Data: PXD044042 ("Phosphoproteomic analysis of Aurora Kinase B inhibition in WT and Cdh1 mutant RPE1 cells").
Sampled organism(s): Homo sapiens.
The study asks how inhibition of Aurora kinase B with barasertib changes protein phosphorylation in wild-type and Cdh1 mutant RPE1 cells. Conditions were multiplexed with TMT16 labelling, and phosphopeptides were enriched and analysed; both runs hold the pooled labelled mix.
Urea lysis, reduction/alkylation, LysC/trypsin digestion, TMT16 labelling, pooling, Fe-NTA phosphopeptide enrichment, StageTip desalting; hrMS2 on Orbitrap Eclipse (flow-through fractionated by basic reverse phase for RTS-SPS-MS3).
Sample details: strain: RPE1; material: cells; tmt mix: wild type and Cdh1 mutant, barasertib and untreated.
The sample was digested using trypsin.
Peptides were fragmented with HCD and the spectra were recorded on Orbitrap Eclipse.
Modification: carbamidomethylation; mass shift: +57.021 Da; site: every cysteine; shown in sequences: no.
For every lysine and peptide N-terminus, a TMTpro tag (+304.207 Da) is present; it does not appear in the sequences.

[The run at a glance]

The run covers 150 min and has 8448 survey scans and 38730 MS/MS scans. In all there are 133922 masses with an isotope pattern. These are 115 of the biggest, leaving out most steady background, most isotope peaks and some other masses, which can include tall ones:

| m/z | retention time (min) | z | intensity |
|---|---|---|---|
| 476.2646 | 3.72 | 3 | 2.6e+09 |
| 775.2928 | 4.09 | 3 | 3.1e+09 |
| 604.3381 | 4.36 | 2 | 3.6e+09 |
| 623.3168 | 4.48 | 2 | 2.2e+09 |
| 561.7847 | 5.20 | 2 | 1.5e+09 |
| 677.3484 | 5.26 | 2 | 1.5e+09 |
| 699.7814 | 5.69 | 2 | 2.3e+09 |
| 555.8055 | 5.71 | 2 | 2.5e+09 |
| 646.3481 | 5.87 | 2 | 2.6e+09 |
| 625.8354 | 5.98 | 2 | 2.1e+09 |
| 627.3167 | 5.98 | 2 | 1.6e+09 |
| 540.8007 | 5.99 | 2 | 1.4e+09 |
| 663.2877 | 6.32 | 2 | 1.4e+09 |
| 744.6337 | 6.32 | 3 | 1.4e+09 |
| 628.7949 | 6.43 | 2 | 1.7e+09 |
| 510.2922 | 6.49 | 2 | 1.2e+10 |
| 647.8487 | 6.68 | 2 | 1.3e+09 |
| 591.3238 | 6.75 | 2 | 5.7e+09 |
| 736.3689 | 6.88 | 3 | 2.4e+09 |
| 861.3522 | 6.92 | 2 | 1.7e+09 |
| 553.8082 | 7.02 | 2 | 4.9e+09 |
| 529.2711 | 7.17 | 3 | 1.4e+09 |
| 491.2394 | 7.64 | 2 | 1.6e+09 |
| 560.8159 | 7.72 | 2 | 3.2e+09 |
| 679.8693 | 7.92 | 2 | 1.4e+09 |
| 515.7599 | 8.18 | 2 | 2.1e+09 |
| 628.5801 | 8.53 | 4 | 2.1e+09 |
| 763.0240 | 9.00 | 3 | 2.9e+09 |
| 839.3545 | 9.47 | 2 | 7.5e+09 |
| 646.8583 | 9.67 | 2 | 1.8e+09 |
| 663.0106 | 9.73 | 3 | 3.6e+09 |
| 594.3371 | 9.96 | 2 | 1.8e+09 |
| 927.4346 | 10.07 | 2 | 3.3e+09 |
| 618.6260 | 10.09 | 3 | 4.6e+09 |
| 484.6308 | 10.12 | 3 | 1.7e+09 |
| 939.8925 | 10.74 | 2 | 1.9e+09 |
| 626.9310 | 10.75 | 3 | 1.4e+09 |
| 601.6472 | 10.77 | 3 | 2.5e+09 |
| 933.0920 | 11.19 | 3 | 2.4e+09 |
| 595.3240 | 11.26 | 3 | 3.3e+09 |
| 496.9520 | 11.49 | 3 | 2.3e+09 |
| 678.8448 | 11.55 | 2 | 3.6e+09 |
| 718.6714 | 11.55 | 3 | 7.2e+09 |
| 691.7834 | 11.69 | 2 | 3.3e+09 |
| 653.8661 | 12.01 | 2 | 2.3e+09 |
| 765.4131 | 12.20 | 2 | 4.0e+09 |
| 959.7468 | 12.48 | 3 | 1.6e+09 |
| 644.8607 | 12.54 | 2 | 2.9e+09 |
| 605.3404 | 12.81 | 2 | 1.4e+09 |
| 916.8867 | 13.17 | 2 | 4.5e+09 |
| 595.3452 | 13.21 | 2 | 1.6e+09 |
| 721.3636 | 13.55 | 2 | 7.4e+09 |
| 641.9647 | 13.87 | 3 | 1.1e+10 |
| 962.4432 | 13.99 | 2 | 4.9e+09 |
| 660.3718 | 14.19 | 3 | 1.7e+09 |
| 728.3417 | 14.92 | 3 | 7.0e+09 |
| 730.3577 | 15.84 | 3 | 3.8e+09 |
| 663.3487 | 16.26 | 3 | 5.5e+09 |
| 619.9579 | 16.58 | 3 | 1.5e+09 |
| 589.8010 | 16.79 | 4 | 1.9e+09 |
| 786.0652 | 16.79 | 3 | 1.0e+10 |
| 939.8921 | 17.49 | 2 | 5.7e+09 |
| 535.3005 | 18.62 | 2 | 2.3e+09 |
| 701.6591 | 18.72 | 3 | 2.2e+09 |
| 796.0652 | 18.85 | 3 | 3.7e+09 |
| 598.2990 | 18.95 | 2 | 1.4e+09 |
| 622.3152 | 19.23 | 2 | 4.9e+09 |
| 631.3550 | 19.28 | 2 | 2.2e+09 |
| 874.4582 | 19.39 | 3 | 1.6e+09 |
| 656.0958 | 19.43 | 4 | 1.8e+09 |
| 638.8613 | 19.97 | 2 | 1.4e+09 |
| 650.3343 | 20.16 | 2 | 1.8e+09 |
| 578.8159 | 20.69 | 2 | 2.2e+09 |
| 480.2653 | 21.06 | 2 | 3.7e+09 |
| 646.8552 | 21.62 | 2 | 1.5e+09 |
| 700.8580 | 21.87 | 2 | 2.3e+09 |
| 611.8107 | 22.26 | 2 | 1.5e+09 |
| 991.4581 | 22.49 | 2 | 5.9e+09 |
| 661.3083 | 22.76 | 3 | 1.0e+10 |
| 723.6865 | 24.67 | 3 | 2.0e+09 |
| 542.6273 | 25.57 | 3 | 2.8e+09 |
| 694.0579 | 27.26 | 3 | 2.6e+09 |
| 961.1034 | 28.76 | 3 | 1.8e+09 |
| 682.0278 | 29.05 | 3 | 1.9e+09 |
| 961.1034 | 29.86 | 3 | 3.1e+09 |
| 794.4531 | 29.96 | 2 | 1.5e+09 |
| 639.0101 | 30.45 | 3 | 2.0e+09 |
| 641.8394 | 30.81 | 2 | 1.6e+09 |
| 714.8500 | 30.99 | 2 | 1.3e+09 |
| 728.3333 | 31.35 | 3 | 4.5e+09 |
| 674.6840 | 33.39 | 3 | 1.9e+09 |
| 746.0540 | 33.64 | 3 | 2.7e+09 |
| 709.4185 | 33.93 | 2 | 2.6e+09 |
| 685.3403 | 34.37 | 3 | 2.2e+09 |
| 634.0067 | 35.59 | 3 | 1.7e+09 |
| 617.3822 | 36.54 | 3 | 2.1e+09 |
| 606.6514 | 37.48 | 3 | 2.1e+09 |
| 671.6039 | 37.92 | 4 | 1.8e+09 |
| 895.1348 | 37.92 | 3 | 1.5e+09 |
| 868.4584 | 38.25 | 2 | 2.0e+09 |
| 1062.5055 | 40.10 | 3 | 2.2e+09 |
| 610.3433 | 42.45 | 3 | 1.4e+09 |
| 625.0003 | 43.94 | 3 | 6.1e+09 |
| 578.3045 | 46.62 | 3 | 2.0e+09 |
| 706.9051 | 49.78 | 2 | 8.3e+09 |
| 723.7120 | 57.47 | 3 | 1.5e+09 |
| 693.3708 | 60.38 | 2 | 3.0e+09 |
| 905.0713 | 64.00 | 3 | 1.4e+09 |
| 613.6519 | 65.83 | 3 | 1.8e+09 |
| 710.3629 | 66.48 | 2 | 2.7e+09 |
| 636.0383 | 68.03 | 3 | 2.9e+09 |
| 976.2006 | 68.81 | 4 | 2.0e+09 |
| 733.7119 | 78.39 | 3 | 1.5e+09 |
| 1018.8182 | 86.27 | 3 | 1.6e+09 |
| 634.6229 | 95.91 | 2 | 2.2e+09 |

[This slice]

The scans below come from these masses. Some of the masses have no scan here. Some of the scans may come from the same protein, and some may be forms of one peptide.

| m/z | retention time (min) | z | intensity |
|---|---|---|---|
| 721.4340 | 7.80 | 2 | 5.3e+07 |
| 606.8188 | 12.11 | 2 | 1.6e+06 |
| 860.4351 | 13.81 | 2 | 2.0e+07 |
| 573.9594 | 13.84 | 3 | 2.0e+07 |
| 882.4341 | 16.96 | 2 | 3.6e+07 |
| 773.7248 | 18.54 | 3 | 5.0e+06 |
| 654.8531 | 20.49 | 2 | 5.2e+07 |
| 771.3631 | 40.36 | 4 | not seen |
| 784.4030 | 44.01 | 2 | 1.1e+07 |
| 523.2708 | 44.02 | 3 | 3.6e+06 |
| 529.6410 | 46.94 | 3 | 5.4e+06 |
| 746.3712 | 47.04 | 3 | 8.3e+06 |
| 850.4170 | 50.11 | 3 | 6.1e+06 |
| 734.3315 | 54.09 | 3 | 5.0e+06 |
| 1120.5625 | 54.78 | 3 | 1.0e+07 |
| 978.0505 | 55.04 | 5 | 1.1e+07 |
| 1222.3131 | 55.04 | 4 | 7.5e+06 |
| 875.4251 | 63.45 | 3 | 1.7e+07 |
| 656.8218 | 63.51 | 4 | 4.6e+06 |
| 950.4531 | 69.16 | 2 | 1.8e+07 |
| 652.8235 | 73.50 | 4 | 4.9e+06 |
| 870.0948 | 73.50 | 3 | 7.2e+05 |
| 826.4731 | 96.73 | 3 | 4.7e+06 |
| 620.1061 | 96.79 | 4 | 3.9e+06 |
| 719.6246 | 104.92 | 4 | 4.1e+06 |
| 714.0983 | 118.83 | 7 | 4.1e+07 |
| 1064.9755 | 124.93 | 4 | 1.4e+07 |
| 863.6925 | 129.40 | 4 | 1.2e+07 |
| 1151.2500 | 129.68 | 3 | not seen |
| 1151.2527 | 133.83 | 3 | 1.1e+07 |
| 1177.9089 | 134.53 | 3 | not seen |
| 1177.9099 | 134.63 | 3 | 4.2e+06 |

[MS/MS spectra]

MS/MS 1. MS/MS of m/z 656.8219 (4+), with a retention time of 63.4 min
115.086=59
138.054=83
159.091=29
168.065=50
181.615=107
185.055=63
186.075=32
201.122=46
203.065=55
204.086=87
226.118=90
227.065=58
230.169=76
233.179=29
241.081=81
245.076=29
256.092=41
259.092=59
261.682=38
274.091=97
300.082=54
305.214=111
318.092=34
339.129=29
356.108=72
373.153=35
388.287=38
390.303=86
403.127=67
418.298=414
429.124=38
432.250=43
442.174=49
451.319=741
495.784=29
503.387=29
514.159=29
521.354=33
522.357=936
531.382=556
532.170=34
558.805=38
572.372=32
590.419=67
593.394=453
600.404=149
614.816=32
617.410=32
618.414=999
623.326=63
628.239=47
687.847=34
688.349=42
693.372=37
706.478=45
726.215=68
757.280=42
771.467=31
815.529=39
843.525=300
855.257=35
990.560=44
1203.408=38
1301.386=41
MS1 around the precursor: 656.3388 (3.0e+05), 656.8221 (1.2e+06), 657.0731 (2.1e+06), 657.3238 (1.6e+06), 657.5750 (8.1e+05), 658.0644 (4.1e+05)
Ions assigned: 618.41 -> b3, 522.36 -> y2, 451.32 -> y1, 531.38 -> b2, 593.39 -> y3, 418.30 -> b1, 843.53 -> b5, 600.40 -> b3-H2O, 305.21 -> cleaved tag, 226.12 -> internal PQ, 390.30 -> a1, 241.08 -> internal EE-H2O, 726.22 -> internal PQM(+15.99)S(+79.97)GE, 590.42 -> a3, 185.06 -> internal DS-H2O, 259.09 -> internal EE, 227.07 -> internal ED-H2O, 203.07 -> internal DS, 300.08 -> internal DSD-H2O, 201.12 -> internal LS, 706.48 -> y4, 990.56 -> b6, 815.53 -> a5, 261.68 -> y2++, 373.15 -> internal PQM(+15.99), 318.09 -> internal DSD, 503.39 -> a2, 245.08 -> internal ED
Peptide matches:
#1 LLSPQM(+15.99)S(+79.97)GEEEDSDLAAK | very high, 98%

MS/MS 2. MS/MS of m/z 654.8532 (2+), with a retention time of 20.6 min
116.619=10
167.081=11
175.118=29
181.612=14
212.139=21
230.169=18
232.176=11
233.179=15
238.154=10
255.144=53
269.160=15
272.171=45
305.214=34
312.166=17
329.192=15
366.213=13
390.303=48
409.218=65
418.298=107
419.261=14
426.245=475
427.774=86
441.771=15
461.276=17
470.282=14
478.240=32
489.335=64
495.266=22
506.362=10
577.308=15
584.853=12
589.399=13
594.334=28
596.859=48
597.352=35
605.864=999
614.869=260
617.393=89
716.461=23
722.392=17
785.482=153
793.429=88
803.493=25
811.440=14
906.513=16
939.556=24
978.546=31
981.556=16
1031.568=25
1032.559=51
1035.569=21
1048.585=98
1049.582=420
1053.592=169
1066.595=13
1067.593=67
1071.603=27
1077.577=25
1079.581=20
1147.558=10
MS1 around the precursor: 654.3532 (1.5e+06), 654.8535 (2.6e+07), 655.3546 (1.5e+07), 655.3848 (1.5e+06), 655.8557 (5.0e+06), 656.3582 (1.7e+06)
Ions assigned: 605.86 -> precursor-H3PO4++, 426.25 -> y4, 785.48 -> b5-H3PO4, 418.30 -> b1, 617.39 -> b3, 793.43 -> y8-H3PO4, 409.22 -> y4-NH3, 489.34 -> b2, 255.14 -> y2-NH3, 390.30 -> a1, 272.17 -> y2, 305.21 -> cleaved tag, 175.12 -> y1, 594.33 -> y6-H3PO4, 939.56 -> b7-H3PO4, 716.46 -> b4, 495.27 -> y5-H3PO4, 312.17 -> y3-NH3, 722.39 -> y7-H3PO4, 329.19 -> y3, 589.40 -> a3
Peptide matches:
#1 IAQVS(+79.97)PGPR | very high, 99%

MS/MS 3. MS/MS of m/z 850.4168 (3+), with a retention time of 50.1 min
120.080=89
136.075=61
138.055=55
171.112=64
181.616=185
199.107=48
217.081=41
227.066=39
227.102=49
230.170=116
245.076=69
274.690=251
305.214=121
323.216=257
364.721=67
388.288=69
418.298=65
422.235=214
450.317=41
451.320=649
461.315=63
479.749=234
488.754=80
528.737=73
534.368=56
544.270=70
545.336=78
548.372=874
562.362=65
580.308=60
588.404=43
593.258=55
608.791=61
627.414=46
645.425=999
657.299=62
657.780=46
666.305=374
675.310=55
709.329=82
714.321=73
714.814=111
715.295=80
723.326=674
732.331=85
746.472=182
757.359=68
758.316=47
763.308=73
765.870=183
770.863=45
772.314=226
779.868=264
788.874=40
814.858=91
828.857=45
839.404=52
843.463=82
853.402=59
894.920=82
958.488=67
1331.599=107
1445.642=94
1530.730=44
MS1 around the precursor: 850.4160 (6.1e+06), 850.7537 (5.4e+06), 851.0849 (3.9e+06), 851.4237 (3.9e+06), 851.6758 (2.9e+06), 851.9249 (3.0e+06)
Ions assigned: 451.32 -> y1, 422.24 -> b5-H2O++, 305.21 -> cleaved tag, 843.46 -> b5-H2O, 364.72 -> b4-H2O++, 418.30 -> b1, 853.40 -> y13-H3PO4++
Peptide matches:
#1 LRDGDSTSTLEEHS(+79.97)EGK | low, 55%
#2 none of these | low, 45%

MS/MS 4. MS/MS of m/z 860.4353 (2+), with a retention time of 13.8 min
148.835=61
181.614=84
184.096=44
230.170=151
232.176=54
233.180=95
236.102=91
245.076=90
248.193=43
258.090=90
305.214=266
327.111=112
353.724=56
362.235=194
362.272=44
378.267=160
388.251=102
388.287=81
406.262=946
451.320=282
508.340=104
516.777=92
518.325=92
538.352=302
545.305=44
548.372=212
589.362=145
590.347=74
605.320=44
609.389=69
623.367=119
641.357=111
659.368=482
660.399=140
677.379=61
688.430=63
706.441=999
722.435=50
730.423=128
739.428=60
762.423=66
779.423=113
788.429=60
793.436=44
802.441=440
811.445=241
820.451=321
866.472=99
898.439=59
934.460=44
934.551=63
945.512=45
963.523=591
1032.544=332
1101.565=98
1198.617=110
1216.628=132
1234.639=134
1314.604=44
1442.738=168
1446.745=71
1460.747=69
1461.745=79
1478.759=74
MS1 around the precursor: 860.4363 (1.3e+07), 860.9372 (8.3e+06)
Ions assigned: 706.44 -> y4, 406.26 -> b1, 963.52 -> y6, 659.37 -> b4-H3PO4, 1032.54 -> y7-H3PO4, 538.35 -> y2, 451.32 -> y1, 305.21 -> cleaved tag, 811.45 -> precursor-H3PO4++, 378.27 -> a1, 1216.63 -> y9-H3PO4, 866.47 -> y5, 516.78 -> y7-H3PO4++, 258.09 -> internal PC, 590.35 -> b3, 609.39 -> y3, 688.43 -> y4-H2O, 945.51 -> y6-H2O, 1314.60 -> y9
Peptide matches:
#1 TPSS(+79.97)PCPASK | very high, 99%

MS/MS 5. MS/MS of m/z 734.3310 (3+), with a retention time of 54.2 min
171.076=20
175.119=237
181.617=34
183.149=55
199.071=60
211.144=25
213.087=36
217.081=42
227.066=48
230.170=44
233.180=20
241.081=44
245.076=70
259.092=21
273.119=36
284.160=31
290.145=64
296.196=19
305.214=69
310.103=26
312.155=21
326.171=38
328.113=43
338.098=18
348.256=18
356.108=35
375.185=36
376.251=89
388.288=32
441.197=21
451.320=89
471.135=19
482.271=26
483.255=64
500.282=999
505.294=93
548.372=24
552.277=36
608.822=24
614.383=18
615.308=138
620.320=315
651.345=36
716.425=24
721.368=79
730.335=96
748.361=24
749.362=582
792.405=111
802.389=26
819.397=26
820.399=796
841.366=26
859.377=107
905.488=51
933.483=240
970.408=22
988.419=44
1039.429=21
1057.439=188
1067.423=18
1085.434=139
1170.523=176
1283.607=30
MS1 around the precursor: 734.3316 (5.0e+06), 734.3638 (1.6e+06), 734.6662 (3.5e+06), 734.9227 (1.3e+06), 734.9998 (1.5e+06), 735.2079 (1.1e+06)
Ions assigned: 500.28 -> y4, 820.40 -> b5, 749.36 -> b4, 620.32 -> b3, 933.48 -> b6, 175.12 -> y1, 1057.44 -> y9-H3PO4, 1170.52 -> y10-H3PO4, 615.31 -> y5, 792.41 -> a5, 859.38 -> y7, 730.34 -> y6, 505.29 -> b2, 376.25 -> b1, 721.37 -> a4, 245.08 -> internal ED, 305.21 -> cleaved tag, 290.15 -> y2, 483.26 -> y4-NH3, 183.15 -> internal PI-CO, 905.49 -> a6, 227.07 -> internal ED-H2O, 241.08 -> internal EE-H2O, 988.42 -> y8, 328.11 -> internal DDP, 217.08 -> internal ED-CO, 326.17 -> internal DPI, 213.09 -> internal DP, 273.12 -> y2-NH3, 1283.61 -> y11-H3PO4, 841.37 -> y7-H2O, 482.27 -> y4-H2O, 802.39 -> b5-H2O, 211.14 -> internal PI, 970.41 -> y8-H2O, 441.20 -> internal DDPI, 259.09 -> internal EE, 348.26 -> a1
Peptide matches:
#1 AEDEALLS(+79.97)EEDDPIDR | very high, 99%

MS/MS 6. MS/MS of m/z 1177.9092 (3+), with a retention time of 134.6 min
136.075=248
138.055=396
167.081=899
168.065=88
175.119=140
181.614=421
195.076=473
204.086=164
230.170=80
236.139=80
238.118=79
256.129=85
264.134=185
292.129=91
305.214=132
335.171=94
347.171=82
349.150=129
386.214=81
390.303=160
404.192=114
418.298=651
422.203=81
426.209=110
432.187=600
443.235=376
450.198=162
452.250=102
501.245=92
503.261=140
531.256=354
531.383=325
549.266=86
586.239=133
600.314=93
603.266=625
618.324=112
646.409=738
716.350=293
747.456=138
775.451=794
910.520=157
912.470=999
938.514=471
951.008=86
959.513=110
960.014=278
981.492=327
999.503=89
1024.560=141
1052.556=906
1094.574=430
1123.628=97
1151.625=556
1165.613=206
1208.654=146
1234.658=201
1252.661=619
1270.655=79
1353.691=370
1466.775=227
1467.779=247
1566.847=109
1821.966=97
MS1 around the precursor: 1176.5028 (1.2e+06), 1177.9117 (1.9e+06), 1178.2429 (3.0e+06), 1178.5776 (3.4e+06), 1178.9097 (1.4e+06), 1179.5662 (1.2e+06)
Ions assigned: 912.47 -> y8, 1052.56 -> b6, 775.45 -> b4, 646.41 -> b3, 418.30 -> b1, 603.27 -> y5, 1151.63 -> b7, 938.51 -> b5, 1094.57 -> y10-H3PO4, 443.24 -> y4, 1353.69 -> y13-H3PO4, 981.49 -> y9-H3PO4, 531.38 -> b2, 716.35 -> y6, 136.08 -> imm. Y, 1467.78 -> y14-H3PO4 isotope, 1466.78 -> y14-H3PO4, 1165.61 -> y11-H3PO4, 1234.66 -> b8-H2O, 390.30 -> a1, 910.52 -> a5, 1024.56 -> a6, 175.12 -> y1, 747.46 -> a4, 586.24 -> y5-NH3, 305.21 -> cleaved tag, 959.51 -> y19-H3PO4++, 426.21 -> y4-NH3, 452.25 -> internal PPGTV, 1123.63 -> a7, 999.50 -> y19-H2O++, 256.13 -> internal PGT, 386.21 -> y3, 238.12 -> internal PGT-H2O
Peptide matches:
#1 LLDEYNVTPS(+79.97)PPGTVLTSALS(+79.97)PVICGPNR | moderate, 70%
#2 LLDEYNVT(+79.97)PSPPGTVLTSALS(+79.97)PVICGPNR | very low, 25%
These differ only in where the modification sits.

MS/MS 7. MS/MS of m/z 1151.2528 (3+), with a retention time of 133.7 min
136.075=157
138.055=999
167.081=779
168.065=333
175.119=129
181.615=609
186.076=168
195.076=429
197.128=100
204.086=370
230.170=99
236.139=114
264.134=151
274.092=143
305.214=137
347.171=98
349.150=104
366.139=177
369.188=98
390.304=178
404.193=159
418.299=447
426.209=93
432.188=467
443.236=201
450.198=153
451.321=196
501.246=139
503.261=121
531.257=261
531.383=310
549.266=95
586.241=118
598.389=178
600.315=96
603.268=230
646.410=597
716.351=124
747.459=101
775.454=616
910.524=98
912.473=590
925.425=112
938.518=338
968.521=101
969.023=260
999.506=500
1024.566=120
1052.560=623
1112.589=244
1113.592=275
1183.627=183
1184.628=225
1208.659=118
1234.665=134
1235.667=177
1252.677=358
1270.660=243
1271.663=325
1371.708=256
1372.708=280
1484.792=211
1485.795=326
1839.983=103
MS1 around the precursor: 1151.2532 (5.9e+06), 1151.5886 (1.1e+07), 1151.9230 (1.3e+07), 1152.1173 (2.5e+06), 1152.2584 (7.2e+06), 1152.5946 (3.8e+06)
Ions assigned: 1052.56 -> b6, 775.45 -> b4, 646.41 -> b3, 912.47 -> y8, 999.51 -> y9, 418.30 -> b1, 1252.68 -> b8, 938.52 -> b5, 1485.80 -> y14 isotope, 1271.66 -> y12 isotope, 531.38 -> b2, 1372.71 -> y13 isotope, 1113.59 -> y10 isotope, 1371.71 -> y13, 1112.59 -> y10, 1270.66 -> y12, 603.27 -> y5, 1184.63 -> y11 isotope, 1484.79 -> y14, 443.24 -> y4, 1183.63 -> y11, 390.30 -> a1, 1235.67 -> b8-H2O isotope, 136.08 -> imm. Y, 305.21 -> cleaved tag, 1234.67 -> b8-H2O, 175.12 -> y1, 716.35 -> y6, 1024.57 -> a6, 586.24 -> y5-NH3, 968.52 -> y19++, 747.46 -> a4, 197.13 -> internal PV, 369.19 -> y3-NH3, 910.52 -> a5, 426.21 -> y4-NH3
Peptide matches:
#1 LLDEYNVTPS(+79.97)PPGTVLTSALSPVICGPNR | high, 95%

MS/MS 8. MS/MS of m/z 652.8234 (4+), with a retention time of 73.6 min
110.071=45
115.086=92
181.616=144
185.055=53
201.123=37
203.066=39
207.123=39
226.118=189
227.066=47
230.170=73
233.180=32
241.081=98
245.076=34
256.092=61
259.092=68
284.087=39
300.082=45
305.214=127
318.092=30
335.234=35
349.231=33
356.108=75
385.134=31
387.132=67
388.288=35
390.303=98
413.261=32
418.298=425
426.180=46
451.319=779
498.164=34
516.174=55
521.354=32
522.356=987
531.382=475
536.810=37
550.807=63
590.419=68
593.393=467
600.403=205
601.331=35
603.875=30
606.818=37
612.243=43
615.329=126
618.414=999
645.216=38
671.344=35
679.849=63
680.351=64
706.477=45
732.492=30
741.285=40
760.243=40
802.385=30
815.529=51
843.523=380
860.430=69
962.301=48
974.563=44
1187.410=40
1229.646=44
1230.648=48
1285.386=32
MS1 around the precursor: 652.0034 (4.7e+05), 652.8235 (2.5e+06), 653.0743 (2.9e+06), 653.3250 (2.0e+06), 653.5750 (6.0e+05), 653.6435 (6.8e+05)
Against scan 1, the neutral mass is about 15.99 Da lighter. The peaks in common include scan 1's b1, b2, b3, b5, y1, y2, y3 and y4. Moved by the same mass: that scan's b6 to 974.56.
Ions assigned: 618.41 -> b3, 522.36 -> y2, 451.32 -> y1, 531.38 -> b2, 593.39 -> y3, 418.30 -> b1, 843.52 -> b5, 600.40 -> b3-H2O, 226.12 -> internal PQ, 305.21 -> cleaved tag, 390.30 -> a1, 241.08 -> internal EE-H2O, 259.09 -> internal EE, 590.42 -> a3, 185.06 -> internal DS-H2O, 815.53 -> a5, 1230.65 -> b9-H3PO4 isotope, 227.07 -> internal ED-H2O, 706.48 -> y4, 300.08 -> internal DSD-H2O, 1229.65 -> b9-H3PO4, 974.56 -> b6, 203.07 -> internal DS, 201.12 -> internal LS, 245.08 -> internal ED, 318.09 -> internal DSD
Peptide matches:
#1 LLSPQMS(+79.97)GEEEDSDLAAK | very high, 99%

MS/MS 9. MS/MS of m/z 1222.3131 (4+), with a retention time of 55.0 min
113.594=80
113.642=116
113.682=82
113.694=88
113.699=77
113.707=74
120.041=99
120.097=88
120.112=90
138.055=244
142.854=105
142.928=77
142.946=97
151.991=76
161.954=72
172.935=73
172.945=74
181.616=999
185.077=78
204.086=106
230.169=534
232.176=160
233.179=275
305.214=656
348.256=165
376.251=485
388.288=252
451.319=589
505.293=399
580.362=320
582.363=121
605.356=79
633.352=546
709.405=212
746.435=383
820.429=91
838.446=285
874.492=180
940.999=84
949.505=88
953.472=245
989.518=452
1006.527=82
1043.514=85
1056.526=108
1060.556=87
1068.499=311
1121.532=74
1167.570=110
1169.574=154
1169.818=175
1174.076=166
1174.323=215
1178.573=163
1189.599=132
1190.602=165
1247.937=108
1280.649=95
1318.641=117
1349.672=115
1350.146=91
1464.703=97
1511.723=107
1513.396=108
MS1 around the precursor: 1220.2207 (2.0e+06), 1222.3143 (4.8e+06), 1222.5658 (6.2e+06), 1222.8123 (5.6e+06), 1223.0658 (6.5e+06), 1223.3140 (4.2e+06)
Ions assigned: 305.21 -> cleaved tag, 451.32 -> y1, 633.35 -> b3, 376.25 -> b1, 989.52 -> b6, 505.29 -> b2, 746.44 -> b4, 580.36 -> y2, 1068.50 -> y6, 838.45 -> y4, 953.47 -> y5, 709.41 -> y3, 874.49 -> b5, 1190.60 -> b8 isotope, 348.26 -> a1, 1189.60 -> b8, 1318.64 -> b9, 1349.67 -> y9-H3PO4, 1167.57 -> y7, 1464.70 -> y10-H3PO4, 1280.65 -> y8, 820.43 -> y4-H2O, 1060.56 -> b7, 605.36 -> a3
Peptide matches:
#1 AEQLQDAEEEKDDS(+79.97)NEEENKDS(+79.97)LVDDEEEK | very high, 99%

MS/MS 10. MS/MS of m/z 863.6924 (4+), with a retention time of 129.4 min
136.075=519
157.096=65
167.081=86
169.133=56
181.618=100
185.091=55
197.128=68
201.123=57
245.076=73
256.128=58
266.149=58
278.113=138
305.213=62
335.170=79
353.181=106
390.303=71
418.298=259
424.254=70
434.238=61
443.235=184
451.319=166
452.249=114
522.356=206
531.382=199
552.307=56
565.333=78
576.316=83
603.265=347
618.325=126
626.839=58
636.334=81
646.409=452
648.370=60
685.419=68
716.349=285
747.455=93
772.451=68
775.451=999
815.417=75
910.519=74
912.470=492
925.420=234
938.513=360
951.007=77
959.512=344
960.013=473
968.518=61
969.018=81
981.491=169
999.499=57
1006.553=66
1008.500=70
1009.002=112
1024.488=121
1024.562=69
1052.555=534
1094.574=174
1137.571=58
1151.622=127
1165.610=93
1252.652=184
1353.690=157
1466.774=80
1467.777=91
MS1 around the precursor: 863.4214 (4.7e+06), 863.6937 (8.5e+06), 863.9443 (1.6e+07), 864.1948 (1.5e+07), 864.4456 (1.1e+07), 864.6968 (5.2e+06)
Same neutral mass as scan 7, in a different charge state, but 4 min earlier. A modification may sit on another residue here, which would move the fragments between the two sites. Shared peaks include scan 7's b3, b4, b5, b6, y4, y5, y6 and y8.
Ions assigned: 775.45 -> b4, 1052.56 -> b6, 136.08 -> imm. Y, 912.47 -> y8, 960.01 -> y19-H3PO4++ isotope, 646.41 -> b3, 938.51 -> b5, 603.27 -> y5, 959.51 -> y19-H3PO4++, 716.35 -> y6, 418.30 -> b1, 531.38 -> b2, 443.24 -> y4, 1094.57 -> y10-H3PO4, 981.49 -> y9-H3PO4, 1353.69 -> y13-H3PO4, 278.11 -> internal YN, 1151.62 -> b7, 452.25 -> internal PPGTV, 1009.00 -> y19++ isotope, 353.18 -> internal PPGT, 747.46 -> a4, 1165.61 -> y11-H3PO4, 1467.78 -> y14-H3PO4 isotope, 167.08 -> internal PS-H2O, 1466.77 -> y14-H3PO4, 565.33 -> internal PPGTVL, 815.42 -> y7, 910.52 -> a5, 245.08 -> internal DE, 390.30 -> a1, 1008.50 -> y19++, 1024.56 -> a6, 197.13 -> internal PV, 157.10 -> internal PS-CO, 305.21 -> cleaved tag, 256.13 -> internal PGT, 201.12 -> internal VT, 999.50 -> y19-H2O++, 169.13 -> internal PV-CO, 185.09 -> internal PS
Peptide matches:
#1 LLDEYNVTPSPPGTVLTSALS(+79.97)PVICGPNR | very high, 98%
Looks chimeric with: FDENDVITCFANFESDEVELSYAK (4+), giving 451.32 -> y1, 522.36 -> y2, 685.42 -> y3, 772.45 -> y4, 925.42 -> b5, 1024.49 -> b6, 1137.57 -> b7

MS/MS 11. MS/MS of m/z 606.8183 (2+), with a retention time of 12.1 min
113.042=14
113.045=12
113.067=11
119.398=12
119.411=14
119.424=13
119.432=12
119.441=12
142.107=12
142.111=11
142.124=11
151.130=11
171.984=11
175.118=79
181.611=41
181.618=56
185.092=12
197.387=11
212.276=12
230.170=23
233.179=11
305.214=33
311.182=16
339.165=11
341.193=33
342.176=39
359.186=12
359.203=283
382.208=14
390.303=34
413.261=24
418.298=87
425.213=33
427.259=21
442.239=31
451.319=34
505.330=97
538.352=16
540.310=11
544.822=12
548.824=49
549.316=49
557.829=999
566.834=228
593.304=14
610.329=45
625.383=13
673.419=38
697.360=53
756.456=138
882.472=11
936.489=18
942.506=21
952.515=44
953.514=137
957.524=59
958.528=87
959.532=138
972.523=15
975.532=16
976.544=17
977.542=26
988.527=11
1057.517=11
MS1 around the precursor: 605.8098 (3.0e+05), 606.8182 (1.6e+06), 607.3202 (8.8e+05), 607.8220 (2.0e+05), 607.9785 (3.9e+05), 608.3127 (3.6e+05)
Ions assigned: 557.83 -> precursor-H3PO4++, 359.20 -> y3, 756.46 -> b5-H3PO4, 505.33 -> b2, 418.30 -> b1, 175.12 -> y1, 697.36 -> y7-H3PO4, 610.33 -> y6-H3PO4, 342.18 -> y3-NH3, 673.42 -> b4, 390.30 -> a1, 305.21 -> cleaved tag, 341.19 -> y3-H2O, 442.24 -> y4-H3PO4, 185.09 -> internal SP
Peptide matches:
#1 LSPAT(+79.97)PSR | very high, 98%

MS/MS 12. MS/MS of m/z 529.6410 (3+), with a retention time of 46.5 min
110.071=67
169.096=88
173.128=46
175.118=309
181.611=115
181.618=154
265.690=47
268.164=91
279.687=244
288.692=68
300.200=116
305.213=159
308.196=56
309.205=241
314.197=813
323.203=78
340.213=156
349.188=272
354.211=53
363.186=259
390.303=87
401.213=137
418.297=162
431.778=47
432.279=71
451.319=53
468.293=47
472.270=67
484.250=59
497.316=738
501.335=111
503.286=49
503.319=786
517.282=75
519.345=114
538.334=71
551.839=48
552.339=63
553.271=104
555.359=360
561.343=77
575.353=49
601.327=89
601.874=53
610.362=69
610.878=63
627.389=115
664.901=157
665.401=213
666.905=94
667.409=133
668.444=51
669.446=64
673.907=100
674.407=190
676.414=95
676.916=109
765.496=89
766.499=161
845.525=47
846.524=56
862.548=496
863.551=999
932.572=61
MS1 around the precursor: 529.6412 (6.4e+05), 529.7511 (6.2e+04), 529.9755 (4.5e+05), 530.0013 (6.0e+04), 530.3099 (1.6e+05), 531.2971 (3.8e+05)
Ions assigned: 314.20 -> b3-H3PO4++, 862.55 -> y8, 555.36 -> y5, 175.12 -> y1, 363.19 -> b3++, 279.69 -> b2++, 305.21 -> cleaved tag, 627.39 -> b3-H3PO4, 268.16 -> internal PAV, 765.50 -> y7, 538.33 -> y5-NH3, 552.34 -> b8-H3PO4++ isotope, 308.20 -> internal PPL, 668.44 -> y6, 575.35 -> internal PPLPAV, 551.84 -> b8-H3PO4++, 431.78 -> y8++, 845.53 -> y8-NH3
Peptide matches:
#1 PRS(+79.97)PPLPAVIR | very high, 99%

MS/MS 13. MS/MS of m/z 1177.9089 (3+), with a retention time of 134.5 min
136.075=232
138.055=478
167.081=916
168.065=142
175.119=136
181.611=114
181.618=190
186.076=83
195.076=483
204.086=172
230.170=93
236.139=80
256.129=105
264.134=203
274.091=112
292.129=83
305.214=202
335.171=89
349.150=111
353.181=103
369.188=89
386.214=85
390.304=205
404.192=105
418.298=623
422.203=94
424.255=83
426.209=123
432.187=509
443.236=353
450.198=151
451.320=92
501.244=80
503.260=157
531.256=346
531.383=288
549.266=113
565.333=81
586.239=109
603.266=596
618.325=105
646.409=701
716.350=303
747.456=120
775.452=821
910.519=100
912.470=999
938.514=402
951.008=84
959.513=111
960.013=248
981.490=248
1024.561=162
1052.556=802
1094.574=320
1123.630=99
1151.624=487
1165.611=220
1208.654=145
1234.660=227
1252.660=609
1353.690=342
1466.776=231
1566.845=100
Relative to scan 10, the neutral mass is about 79.96 Da heavier. Recurring here: scan 10's b4, b5, b6, b7, y4, y5, y6 and y8.
Ions assigned: 912.47 -> y8, 775.45 -> b4, 1052.56 -> b6, 646.41 -> b3, 418.30 -> b1, 603.27 -> y5, 1151.62 -> b7, 938.51 -> b5, 443.24 -> y4, 1353.69 -> y13-H3PO4, 1094.57 -> y10-H3PO4, 716.35 -> y6, 531.38 -> b2, 960.01 -> y19-H3PO4++ isotope, 981.49 -> y9-H3PO4, 136.08 -> imm. Y, 1466.78 -> y14-H3PO4, 1234.66 -> b8-H2O, 1165.61 -> y11-H3PO4, 390.30 -> a1, 305.21 -> cleaved tag, 1024.56 -> a6, 175.12 -> y1, 426.21 -> y4-NH3, 747.46 -> a4, 959.51 -> y19-H3PO4++, 586.24 -> y5-NH3, 256.13 -> internal PGT, 353.18 -> internal PPGT, 910.52 -> a5, 1123.63 -> a7, 369.19 -> y3-NH3, 386.21 -> y3, 565.33 -> internal PPGTVL
Peptide matches:
#1 LLDEYNVTPS(+79.97)PPGTVLTSALS(+79.97)PVICGPNR | moderate, 65%
#2 LLDEYNVT(+79.97)PSPPGTVLTSALS(+79.97)PVICGPNR | very low, 30%
These differ only in where the modification sits.

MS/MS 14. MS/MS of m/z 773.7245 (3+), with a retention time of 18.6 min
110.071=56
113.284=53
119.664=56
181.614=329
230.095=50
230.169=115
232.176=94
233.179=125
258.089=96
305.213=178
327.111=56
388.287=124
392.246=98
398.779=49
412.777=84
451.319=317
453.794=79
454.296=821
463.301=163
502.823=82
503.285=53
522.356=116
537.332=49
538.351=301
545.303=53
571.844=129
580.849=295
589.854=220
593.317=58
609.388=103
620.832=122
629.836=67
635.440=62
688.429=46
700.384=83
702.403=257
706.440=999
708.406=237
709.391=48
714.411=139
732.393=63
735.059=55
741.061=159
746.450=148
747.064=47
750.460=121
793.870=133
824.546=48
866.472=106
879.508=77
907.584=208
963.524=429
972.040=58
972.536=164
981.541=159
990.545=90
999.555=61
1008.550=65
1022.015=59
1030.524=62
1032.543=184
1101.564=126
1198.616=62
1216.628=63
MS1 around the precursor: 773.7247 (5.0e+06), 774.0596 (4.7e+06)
Compared with scan 4, the neutral mass is about 599.30 Da heavier. Shared peaks include that scan's y1, y2, y3, y4, y5 and y6.
Ions assigned: 706.44 -> y4, 454.30 -> b3-H3PO4++, 963.52 -> y6, 451.32 -> y1, 538.35 -> y2, 907.58 -> b3-H3PO4, 1032.54 -> y7-H3PO4, 305.21 -> cleaved tag, 741.06 -> precursor-H3PO4+++, 866.47 -> y5, 609.39 -> y3, 392.25 -> b1, 258.09 -> internal PC, 412.78 -> b2++, 502.82 -> b4-H3PO4++, 629.84 -> b6-H3PO4++, 1216.63 -> y9-H3PO4, 503.29 -> b3++, 230.10 -> internal PC-CO, 824.55 -> b2, 688.43 -> y4-H2O
Peptide matches:
#1 SKT(+79.97)PSS(+79.97)PCPASK | high, 90%
#2 SKT(+79.97)PS(+79.97)SPCPASK | very low, 10%
These differ only in where the modification sits.

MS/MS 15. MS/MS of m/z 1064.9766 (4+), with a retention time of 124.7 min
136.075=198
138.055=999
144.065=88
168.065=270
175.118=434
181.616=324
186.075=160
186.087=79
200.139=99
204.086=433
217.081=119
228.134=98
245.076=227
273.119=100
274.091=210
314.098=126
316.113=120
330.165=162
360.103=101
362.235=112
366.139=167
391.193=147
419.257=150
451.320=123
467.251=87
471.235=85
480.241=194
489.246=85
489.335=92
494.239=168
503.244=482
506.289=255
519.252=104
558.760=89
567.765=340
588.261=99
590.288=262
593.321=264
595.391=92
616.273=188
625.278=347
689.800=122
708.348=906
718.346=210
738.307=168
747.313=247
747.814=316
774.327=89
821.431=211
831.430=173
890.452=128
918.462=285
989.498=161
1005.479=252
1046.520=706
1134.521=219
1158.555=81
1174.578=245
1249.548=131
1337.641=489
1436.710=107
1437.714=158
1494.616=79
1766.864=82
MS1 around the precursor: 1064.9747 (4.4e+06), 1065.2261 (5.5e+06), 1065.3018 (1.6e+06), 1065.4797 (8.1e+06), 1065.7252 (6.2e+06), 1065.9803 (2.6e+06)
Ions assigned: 708.35 -> b5, 1046.52 -> y10, 1337.64 -> y12, 175.12 -> y1, 918.46 -> y8, 593.32 -> b4, 590.29 -> y5, 506.29 -> b3, 1005.48 -> b8-H3PO4, 1174.58 -> y11, 245.08 -> internal DE, 1134.52 -> b9-H3PO4, 821.43 -> b6, 718.35 -> y6, 136.08 -> imm. Y, 831.43 -> y7, 330.17 -> internal ITD, 989.50 -> y9, 1437.71 -> y13 isotope, 419.26 -> b2, 391.19 -> y3, 1249.55 -> b10-H3PO4, 890.45 -> b7-H3PO4, 316.11 -> internal EDA, 217.08 -> internal TD, 362.24 -> b1, 1436.71 -> y13, 519.25 -> y4, 360.10 -> internal DED, 273.12 -> y2-NH3, 200.14 -> internal NI-CO, 228.13 -> internal NI, 186.09 -> internal AN
Peptide matches:
#1 GGSSDLS(+79.97)DEDEDAEDSSANIITDLVYQGASLQAQTDR | very high, 99%

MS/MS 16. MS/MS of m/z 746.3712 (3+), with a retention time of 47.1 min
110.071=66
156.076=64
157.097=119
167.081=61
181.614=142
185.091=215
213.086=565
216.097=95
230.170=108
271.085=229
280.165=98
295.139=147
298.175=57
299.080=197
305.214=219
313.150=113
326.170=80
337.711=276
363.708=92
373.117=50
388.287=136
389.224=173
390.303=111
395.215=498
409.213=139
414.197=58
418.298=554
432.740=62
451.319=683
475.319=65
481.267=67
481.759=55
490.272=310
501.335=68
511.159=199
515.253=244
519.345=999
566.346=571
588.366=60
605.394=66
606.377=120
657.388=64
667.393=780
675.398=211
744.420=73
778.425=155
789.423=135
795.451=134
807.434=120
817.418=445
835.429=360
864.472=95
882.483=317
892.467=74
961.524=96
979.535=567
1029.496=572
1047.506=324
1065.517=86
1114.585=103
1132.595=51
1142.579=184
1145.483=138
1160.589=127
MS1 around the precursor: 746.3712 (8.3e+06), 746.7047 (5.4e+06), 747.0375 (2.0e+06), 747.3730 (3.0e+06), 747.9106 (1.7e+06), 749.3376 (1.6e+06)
Ions assigned: 519.35 -> b2, 667.39 -> y3, 451.32 -> y1, 566.35 -> y2, 979.54 -> y6, 213.09 -> internal PD, 418.30 -> b1, 835.43 -> b5-H3PO4, 1047.51 -> b7-H3PO4, 882.48 -> y5, 490.27 -> y6++, 305.21 -> cleaved tag, 185.09 -> internal PS, 675.40 -> b4-H3PO4, 389.22 -> y4-H2O++, 778.43 -> y4-NH3, 295.14 -> internal PSQ-H2O, 1145.48 -> b7, 795.45 -> y4, 1160.59 -> b8-H3PO4, 606.38 -> b3, 157.10 -> internal PS-CO, 313.15 -> internal PSQ, 390.30 -> a1, 280.17 -> internal LPS-H2O, 961.52 -> y6-H2O, 864.47 -> y5-H2O, 216.10 -> internal SQ, 326.17 -> internal PDL, 501.34 -> b2-H2O, 481.27 -> y6-H2O++, 432.74 -> y5-H2O++, 167.08 -> internal PS-H2O, 588.37 -> b3-H2O, 414.20 -> internal PSQT, 298.18 -> internal LPS, 481.76 -> y6-NH3++, 373.12 -> internal CPD
Peptide matches:
#1 LTSS(+79.97)CPDLPSQTDK | very high, 98%

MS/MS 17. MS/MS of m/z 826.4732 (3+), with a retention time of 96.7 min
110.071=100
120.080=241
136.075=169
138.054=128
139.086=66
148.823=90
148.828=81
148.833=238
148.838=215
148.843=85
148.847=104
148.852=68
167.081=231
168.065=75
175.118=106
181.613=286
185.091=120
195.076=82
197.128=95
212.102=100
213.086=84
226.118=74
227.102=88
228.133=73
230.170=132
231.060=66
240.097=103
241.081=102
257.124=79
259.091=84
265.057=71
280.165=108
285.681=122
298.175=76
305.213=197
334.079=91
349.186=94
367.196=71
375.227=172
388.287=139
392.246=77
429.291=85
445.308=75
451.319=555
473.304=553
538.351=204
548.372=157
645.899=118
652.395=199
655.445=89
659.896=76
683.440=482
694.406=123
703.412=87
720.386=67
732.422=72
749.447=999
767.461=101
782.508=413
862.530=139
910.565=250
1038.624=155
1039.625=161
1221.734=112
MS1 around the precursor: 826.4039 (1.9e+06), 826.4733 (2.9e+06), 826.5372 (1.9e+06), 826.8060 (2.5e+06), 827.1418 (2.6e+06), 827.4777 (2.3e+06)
Ions assigned: 749.45 -> y4, 451.32 -> y1, 473.30 -> b2, 683.44 -> b4, 782.51 -> b5, 910.57 -> b6, 167.08 -> internal PS-H2O, 538.35 -> y2, 652.40 -> y3, 305.21 -> cleaved tag, 375.23 -> y4++, 1039.63 -> b7 isotope, 1038.62 -> b7, 862.53 -> y5, 185.09 -> internal PS, 280.17 -> internal PSL-H2O, 212.10 -> internal PN, 655.45 -> a4, 257.12 -> internal QQ, 298.18 -> internal PSL, 445.31 -> a2, 228.13 -> internal VQ, 732.42 -> y4-NH3, 265.06 -> internal S(+79.97)P
Peptide matches:
#1 PAPLVQQLS(+79.97)PSLLPNSK | high, 85%
#2 PAPLVQQLSPS(+79.97)LLPNSK | very low, 10%
These differ only in where the modification sits.

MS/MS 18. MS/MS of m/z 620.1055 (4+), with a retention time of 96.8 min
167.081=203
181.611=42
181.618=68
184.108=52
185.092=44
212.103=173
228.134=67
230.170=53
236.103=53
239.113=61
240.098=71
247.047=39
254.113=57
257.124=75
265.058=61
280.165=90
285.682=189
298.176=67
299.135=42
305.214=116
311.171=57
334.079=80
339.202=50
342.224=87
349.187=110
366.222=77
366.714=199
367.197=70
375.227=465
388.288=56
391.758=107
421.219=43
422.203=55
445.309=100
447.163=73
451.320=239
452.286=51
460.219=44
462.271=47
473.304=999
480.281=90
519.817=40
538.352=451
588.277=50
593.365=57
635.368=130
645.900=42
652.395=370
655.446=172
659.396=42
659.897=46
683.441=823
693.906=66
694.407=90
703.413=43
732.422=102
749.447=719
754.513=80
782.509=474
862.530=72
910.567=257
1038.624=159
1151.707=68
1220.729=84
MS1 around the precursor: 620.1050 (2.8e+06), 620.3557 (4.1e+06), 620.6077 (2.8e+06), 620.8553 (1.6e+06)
Same neutral mass as scan 17, in a different charge state and at about the same time. The peaks in common include that scan's b6, b7, y1, y2, y3, y4, y4++ and y5.
Ions assigned: 473.30 -> b2, 683.44 -> b4, 749.45 -> y4, 782.51 -> b5, 375.23 -> y4++, 538.35 -> y2, 652.40 -> y3, 910.57 -> b6, 451.32 -> y1, 167.08 -> internal PS-H2O, 366.71 -> y4-NH3++, 212.10 -> internal PN, 655.45 -> a4, 1038.62 -> b7, 635.37 -> y3-NH3, 305.21 -> cleaved tag, 732.42 -> y4-NH3, 445.31 -> a2, 280.17 -> internal PSL-H2O, 1220.73 -> b9-H3PO4, 754.51 -> a5, 366.22 -> y4-H2O++, 257.12 -> internal QQ, 862.53 -> y5, 1151.71 -> b8, 228.13 -> internal VQ, 298.18 -> internal PSL, 265.06 -> internal S(+79.97)P, 184.11 -> internal PN-CO, 185.09 -> internal PS, 299.14 -> internal PNS, 247.05 -> internal S(+79.97)P-H2O
Peptide matches:
#1 PAPLVQQLS(+79.97)PSLLPNSK | high, 95%

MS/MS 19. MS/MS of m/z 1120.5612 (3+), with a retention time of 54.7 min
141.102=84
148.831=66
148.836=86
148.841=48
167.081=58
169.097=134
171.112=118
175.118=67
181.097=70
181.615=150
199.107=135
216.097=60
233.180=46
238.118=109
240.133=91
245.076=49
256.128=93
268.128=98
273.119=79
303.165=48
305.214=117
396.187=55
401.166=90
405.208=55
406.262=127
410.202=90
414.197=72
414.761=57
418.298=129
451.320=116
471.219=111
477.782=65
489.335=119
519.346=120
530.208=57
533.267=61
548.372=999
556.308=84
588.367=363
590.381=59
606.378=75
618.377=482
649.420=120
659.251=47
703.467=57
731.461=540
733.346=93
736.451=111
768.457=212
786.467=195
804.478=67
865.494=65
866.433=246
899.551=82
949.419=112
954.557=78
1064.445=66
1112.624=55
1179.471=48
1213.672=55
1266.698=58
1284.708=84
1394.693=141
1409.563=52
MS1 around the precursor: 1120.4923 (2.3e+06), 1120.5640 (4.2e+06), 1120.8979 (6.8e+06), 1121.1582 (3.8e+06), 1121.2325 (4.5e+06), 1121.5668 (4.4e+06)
Ions assigned: 548.37 -> y2, 588.37 -> b3-H3PO4, 866.43 -> b5-H2O, 786.47 -> b5-H3PO4, 1394.69 -> y10, 406.26 -> b1, 519.35 -> b2, 649.42 -> y3, 305.21 -> cleaved tag, 451.32 -> y1, 736.45 -> y4, 471.22 -> internal PTSQG, 238.12 -> internal PAS-H2O, 256.13 -> internal PAS, 401.17 -> internal PTSD, 1284.71 -> b11-H3PO4, 273.12 -> internal SQG, 954.56 -> b7-H3PO4, 414.20 -> internal PTSQ, 865.49 -> y5, 530.21 -> internal PTSDE, 1213.67 -> b10-H3PO4, 1112.62 -> b9-H3PO4, 659.25 -> internal PTSDEE
Peptide matches:
#1 TLS(+79.97)PTPASATAPTSQGIPTSDEESTPK | low, 55%
#2 TLSPT(+79.97)PASATAPTSQGIPTSDEESTPK | low, 40%
These differ only in where the modification sits.

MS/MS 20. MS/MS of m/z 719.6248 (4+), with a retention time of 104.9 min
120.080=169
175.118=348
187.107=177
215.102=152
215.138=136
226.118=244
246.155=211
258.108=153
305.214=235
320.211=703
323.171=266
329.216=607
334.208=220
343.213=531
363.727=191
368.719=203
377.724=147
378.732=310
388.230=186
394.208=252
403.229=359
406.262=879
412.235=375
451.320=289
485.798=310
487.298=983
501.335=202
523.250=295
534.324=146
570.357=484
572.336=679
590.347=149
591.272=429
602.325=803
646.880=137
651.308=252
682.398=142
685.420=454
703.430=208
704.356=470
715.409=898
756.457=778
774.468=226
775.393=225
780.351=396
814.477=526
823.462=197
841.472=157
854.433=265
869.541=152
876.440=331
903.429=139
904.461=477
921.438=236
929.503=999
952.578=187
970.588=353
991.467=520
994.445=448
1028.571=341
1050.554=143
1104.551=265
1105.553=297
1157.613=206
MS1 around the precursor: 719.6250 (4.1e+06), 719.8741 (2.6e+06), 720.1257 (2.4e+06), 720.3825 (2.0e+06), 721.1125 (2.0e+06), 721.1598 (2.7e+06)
Ions assigned: 929.50 -> y8, 487.30 -> y4, 715.41 -> y6, 406.26 -> b1, 602.33 -> y5, 756.46 -> b5-H3PO4, 572.34 -> b3-H3PO4, 814.48 -> y7, 904.46 -> y16++, 685.42 -> b4-H3PO4, 970.59 -> b7-H3PO4, 175.12 -> y1, 1028.57 -> y9, 523.25 -> internal PPQAE, 323.17 -> internal PPQ, 854.43 -> b5, 394.21 -> internal PPQA, 651.31 -> internal PPQAEQ, 226.12 -> internal PQ, 305.21 -> cleaved tag, 1157.61 -> y10, 388.23 -> y3, 187.11 -> internal VD-CO, 258.11 -> internal EQ, 869.54 -> b6-H3PO4, 215.10 -> internal VD, 1050.55 -> b7-H2O, 215.14 -> internal LT
Peptide matches:
#1 TPS(+79.97)LALTPPQAEQEVDVLDVNVR | high, 90%

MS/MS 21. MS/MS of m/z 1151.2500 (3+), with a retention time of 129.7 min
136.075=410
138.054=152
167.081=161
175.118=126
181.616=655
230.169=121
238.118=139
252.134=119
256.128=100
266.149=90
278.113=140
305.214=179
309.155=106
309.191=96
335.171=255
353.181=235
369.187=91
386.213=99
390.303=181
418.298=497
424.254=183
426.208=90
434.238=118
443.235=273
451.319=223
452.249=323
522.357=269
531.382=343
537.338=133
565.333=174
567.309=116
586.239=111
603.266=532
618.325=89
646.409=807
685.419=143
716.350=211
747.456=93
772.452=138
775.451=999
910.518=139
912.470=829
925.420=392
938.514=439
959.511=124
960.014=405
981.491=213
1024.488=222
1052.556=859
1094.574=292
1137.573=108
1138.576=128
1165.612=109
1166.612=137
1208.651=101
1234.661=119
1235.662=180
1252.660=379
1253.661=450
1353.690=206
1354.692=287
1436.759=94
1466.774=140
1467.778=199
Same precursor as scan 7, but 4 min earlier. A modification may sit on another residue here, which would move the fragments between the two sites. Shared peaks include that scan's b4, b5, b6, y1, y4, y5, y6 and y8.
Ions assigned: 775.45 -> b4, 1052.56 -> b6, 912.47 -> y8, 646.41 -> b3, 603.27 -> y5, 418.30 -> b1, 938.51 -> b5, 136.08 -> imm. Y, 531.38 -> b2, 452.25 -> internal PPGTV, 1094.57 -> y10-H3PO4, 1354.69 -> y26-H3PO4++, 443.24 -> y4, 353.18 -> internal PPGT, 981.49 -> y9-H3PO4, 716.35 -> y6, 1353.69 -> y13-H3PO4, 1467.78 -> y14-H3PO4 isotope, 390.30 -> a1, 1235.66 -> b8-H2O isotope, 305.21 -> cleaved tag, 565.33 -> internal PPGTVL, 278.11 -> internal YN, 1466.77 -> y14-H3PO4, 910.52 -> a5, 238.12 -> internal PGT-H2O, 1166.61 -> y11-H3PO4 isotope, 175.12 -> y1, 959.51 -> y19-H3PO4++, 1234.66 -> b8-H2O, 252.13 -> internal PPG, 586.24 -> y5-NH3, 1165.61 -> y11-H3PO4, 256.13 -> internal PGT, 386.21 -> y3, 1436.76 -> b10, 747.46 -> a4, 369.19 -> y3-NH3, 426.21 -> y4-NH3
Peptide matches:
#1 LLDEYNVTPSPPGTVLTSALS(+79.97)PVICGPNR | very high, 99%
Looks chimeric with: FDENDVITCFANFESDEVELSYAK (3+), giving 451.32 -> y1, 522.36 -> y2, 567.31 -> b2, 685.42 -> y3, 772.45 -> y4, 925.42 -> b5, 1024.49 -> b6, 1137.57 -> b7

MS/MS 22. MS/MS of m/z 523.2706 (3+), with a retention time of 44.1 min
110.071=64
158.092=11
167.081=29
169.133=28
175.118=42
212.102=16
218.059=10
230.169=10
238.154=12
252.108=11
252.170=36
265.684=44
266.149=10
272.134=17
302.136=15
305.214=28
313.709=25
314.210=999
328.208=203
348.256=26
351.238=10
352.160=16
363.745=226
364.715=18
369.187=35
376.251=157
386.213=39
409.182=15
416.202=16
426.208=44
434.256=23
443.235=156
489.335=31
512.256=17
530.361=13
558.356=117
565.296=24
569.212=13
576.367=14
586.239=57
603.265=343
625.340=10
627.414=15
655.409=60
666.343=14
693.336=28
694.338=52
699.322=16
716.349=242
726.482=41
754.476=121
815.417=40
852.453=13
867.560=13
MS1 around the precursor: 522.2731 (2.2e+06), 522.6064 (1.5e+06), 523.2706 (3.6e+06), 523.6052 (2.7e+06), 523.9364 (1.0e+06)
Against scan 21, the neutral mass is about 1883.94 Da lighter. The peaks in common include scan 21's y1, y3, y4, y5 and y6.
Ions assigned: 603.27 -> y5, 716.35 -> y6, 376.25 -> b1, 443.24 -> y4, 754.48 -> b5-H3PO4, 558.36 -> b3-H3PO4, 655.41 -> b4-H3PO4, 586.24 -> y5-NH3, 426.21 -> y4-NH3, 175.12 -> y1, 815.42 -> y7, 386.21 -> y3, 369.19 -> y3-NH3, 489.34 -> b2, 305.21 -> cleaved tag, 348.26 -> a1, 272.13 -> y2-NH3, 699.32 -> y6-NH3, 212.10 -> internal PN, 302.14 -> y5++, 867.56 -> b6-H3PO4, 852.45 -> b5, 158.09 -> y1-NH3, 218.06 -> internal CG
Peptide matches:
#1 ALS(+79.97)PVICGPNR | very high, 99%

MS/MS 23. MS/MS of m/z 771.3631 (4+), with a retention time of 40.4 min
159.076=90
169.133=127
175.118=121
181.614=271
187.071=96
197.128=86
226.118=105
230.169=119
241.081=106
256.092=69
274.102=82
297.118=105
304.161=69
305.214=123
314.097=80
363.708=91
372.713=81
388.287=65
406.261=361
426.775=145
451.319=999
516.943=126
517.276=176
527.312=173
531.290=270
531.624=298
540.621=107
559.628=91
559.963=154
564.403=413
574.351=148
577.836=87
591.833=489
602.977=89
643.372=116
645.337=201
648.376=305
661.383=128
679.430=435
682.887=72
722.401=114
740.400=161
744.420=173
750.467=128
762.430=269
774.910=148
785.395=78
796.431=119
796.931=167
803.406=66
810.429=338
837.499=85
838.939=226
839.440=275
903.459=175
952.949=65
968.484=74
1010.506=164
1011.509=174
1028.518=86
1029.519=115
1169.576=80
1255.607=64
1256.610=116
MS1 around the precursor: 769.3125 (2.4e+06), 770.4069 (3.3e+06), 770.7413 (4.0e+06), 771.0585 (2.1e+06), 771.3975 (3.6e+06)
Ions assigned: 451.32 -> y1, 591.83 -> b5++, 679.43 -> y3, 564.40 -> y2, 648.38 -> b6++, 527.31 -> b4++, 740.40 -> b8-H3PO4++, 426.78 -> b2++, 750.47 -> y4, 305.21 -> cleaved tag, 837.50 -> y5, 274.10 -> internal DSA, 682.89 -> b7-H3PO4++, 256.09 -> internal DSA-H2O
Peptide matches:
#1 KDSNELS(+79.97)DS(+79.97)AGEEDSADLK | very high, 98%

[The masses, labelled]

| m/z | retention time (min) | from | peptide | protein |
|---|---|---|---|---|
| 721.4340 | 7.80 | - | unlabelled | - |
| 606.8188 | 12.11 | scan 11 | LSPAT(+79.97)PSR | MORC2 |
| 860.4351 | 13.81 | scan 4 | TPSS(+79.97)PCPASK | INCENP |
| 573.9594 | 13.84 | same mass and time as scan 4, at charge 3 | TPSS(+79.97)PCPASK | INCENP |
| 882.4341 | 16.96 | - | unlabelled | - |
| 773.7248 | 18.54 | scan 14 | SKT(+79.97)PSS(+79.97)PCPASK (site uncertain) | INCENP |
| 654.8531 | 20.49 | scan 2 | IAQVS(+79.97)PGPR | INCENP |
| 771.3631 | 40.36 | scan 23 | KDSNELS(+79.97)DS(+79.97)AGEEDSADLK | MORC2 |
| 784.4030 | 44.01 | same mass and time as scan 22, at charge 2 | ALS(+79.97)PVICGPNR | NOTCH2 |
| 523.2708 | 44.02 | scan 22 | ALS(+79.97)PVICGPNR | NOTCH2 |
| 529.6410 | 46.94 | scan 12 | PRS(+79.97)PPLPAVIR | MORC2 |
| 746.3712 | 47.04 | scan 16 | LTSS(+79.97)CPDLPSQTDK | STX17 |
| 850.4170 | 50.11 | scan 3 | LRDGDSTSTLEEHS(+79.97)EGK (uncertain) | HTT, if the peptide is right |
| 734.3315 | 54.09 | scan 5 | AEDEALLS(+79.97)EEDDPIDR | NOTCH2 |
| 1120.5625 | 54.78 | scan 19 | TLS(+79.97)PTPASATAPTSQGIPTSDEESTPK (site uncertain) | INCENP |
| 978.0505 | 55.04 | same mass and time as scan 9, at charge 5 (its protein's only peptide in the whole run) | AEQLQDAEEEKDDS(+79.97)NEEENKDS(+79.97)LVDDEEEK | TMX4 (rests on one peptide) |
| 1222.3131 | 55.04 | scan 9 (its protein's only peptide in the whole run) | AEQLQDAEEEKDDS(+79.97)NEEENKDS(+79.97)LVDDEEEK | TMX4 (rests on one peptide) |
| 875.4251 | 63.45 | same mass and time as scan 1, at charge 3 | LLSPQM(+15.99)S(+79.97)GEEEDSDLAAK | HTT |
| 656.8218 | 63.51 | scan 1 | LLSPQM(+15.99)S(+79.97)GEEEDSDLAAK | HTT |
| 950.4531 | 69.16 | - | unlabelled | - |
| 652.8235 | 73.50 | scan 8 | LLSPQMS(+79.97)GEEEDSDLAAK | HTT |
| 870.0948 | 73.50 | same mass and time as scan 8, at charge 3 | LLSPQMS(+79.97)GEEEDSDLAAK | HTT |
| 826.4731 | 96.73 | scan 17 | PAPLVQQLS(+79.97)PSLLPNSK (site uncertain) | MORC2 |
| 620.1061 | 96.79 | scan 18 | PAPLVQQLS(+79.97)PSLLPNSK | MORC2 |
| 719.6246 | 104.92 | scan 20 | TPS(+79.97)LALTPPQAEQEVDVLDVNVR | NOTCH2 |
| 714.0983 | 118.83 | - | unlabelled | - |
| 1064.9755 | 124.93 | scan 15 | GGSSDLS(+79.97)DEDEDAEDSSANIITDLVYQGASLQAQTDR | NOTCH2 |
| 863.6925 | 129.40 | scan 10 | LLDEYNVTPSPPGTVLTSALS(+79.97)PVICGPNR | NOTCH2 |
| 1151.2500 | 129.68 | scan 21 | LLDEYNVTPSPPGTVLTSALS(+79.97)PVICGPNR | NOTCH2 |
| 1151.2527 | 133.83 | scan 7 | LLDEYNVTPS(+79.97)PPGTVLTSALSPVICGPNR | NOTCH2 |
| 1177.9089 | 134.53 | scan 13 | LLDEYNVTPS(+79.97)PPGTVLTSALS(+79.97)PVICGPNR (site uncertain) | NOTCH2 |
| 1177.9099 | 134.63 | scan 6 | LLDEYNVTPS(+79.97)PPGTVLTSALS(+79.97)PVICGPNR (site uncertain) | NOTCH2 |

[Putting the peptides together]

- Scans 2, 4, 14 and 19: 4 peptides of Inner centromere protein (INCENP, Q9NQS7). These scans cover residues 195-221, 259-267 and 476-487 of its 918 residues.
- Scans 5, 6, 7, 10, 13, 15, 20, 21 and 22: 5 peptides of Neurogenic locus notch homolog protein 2 (NOTCH2, Q04721). These scans cover residues 1771-1786, 1802-1824, 1839-1875 and 2061-2089 of its 2471 residues.
- Scans 11, 12, 17, 18 and 23: 4 peptides of ATPase MORC2 (MORC2, Q9Y6X9). These scans cover residues 613-623, 688-704, 729-736 and 771-789 of its 1032 residues.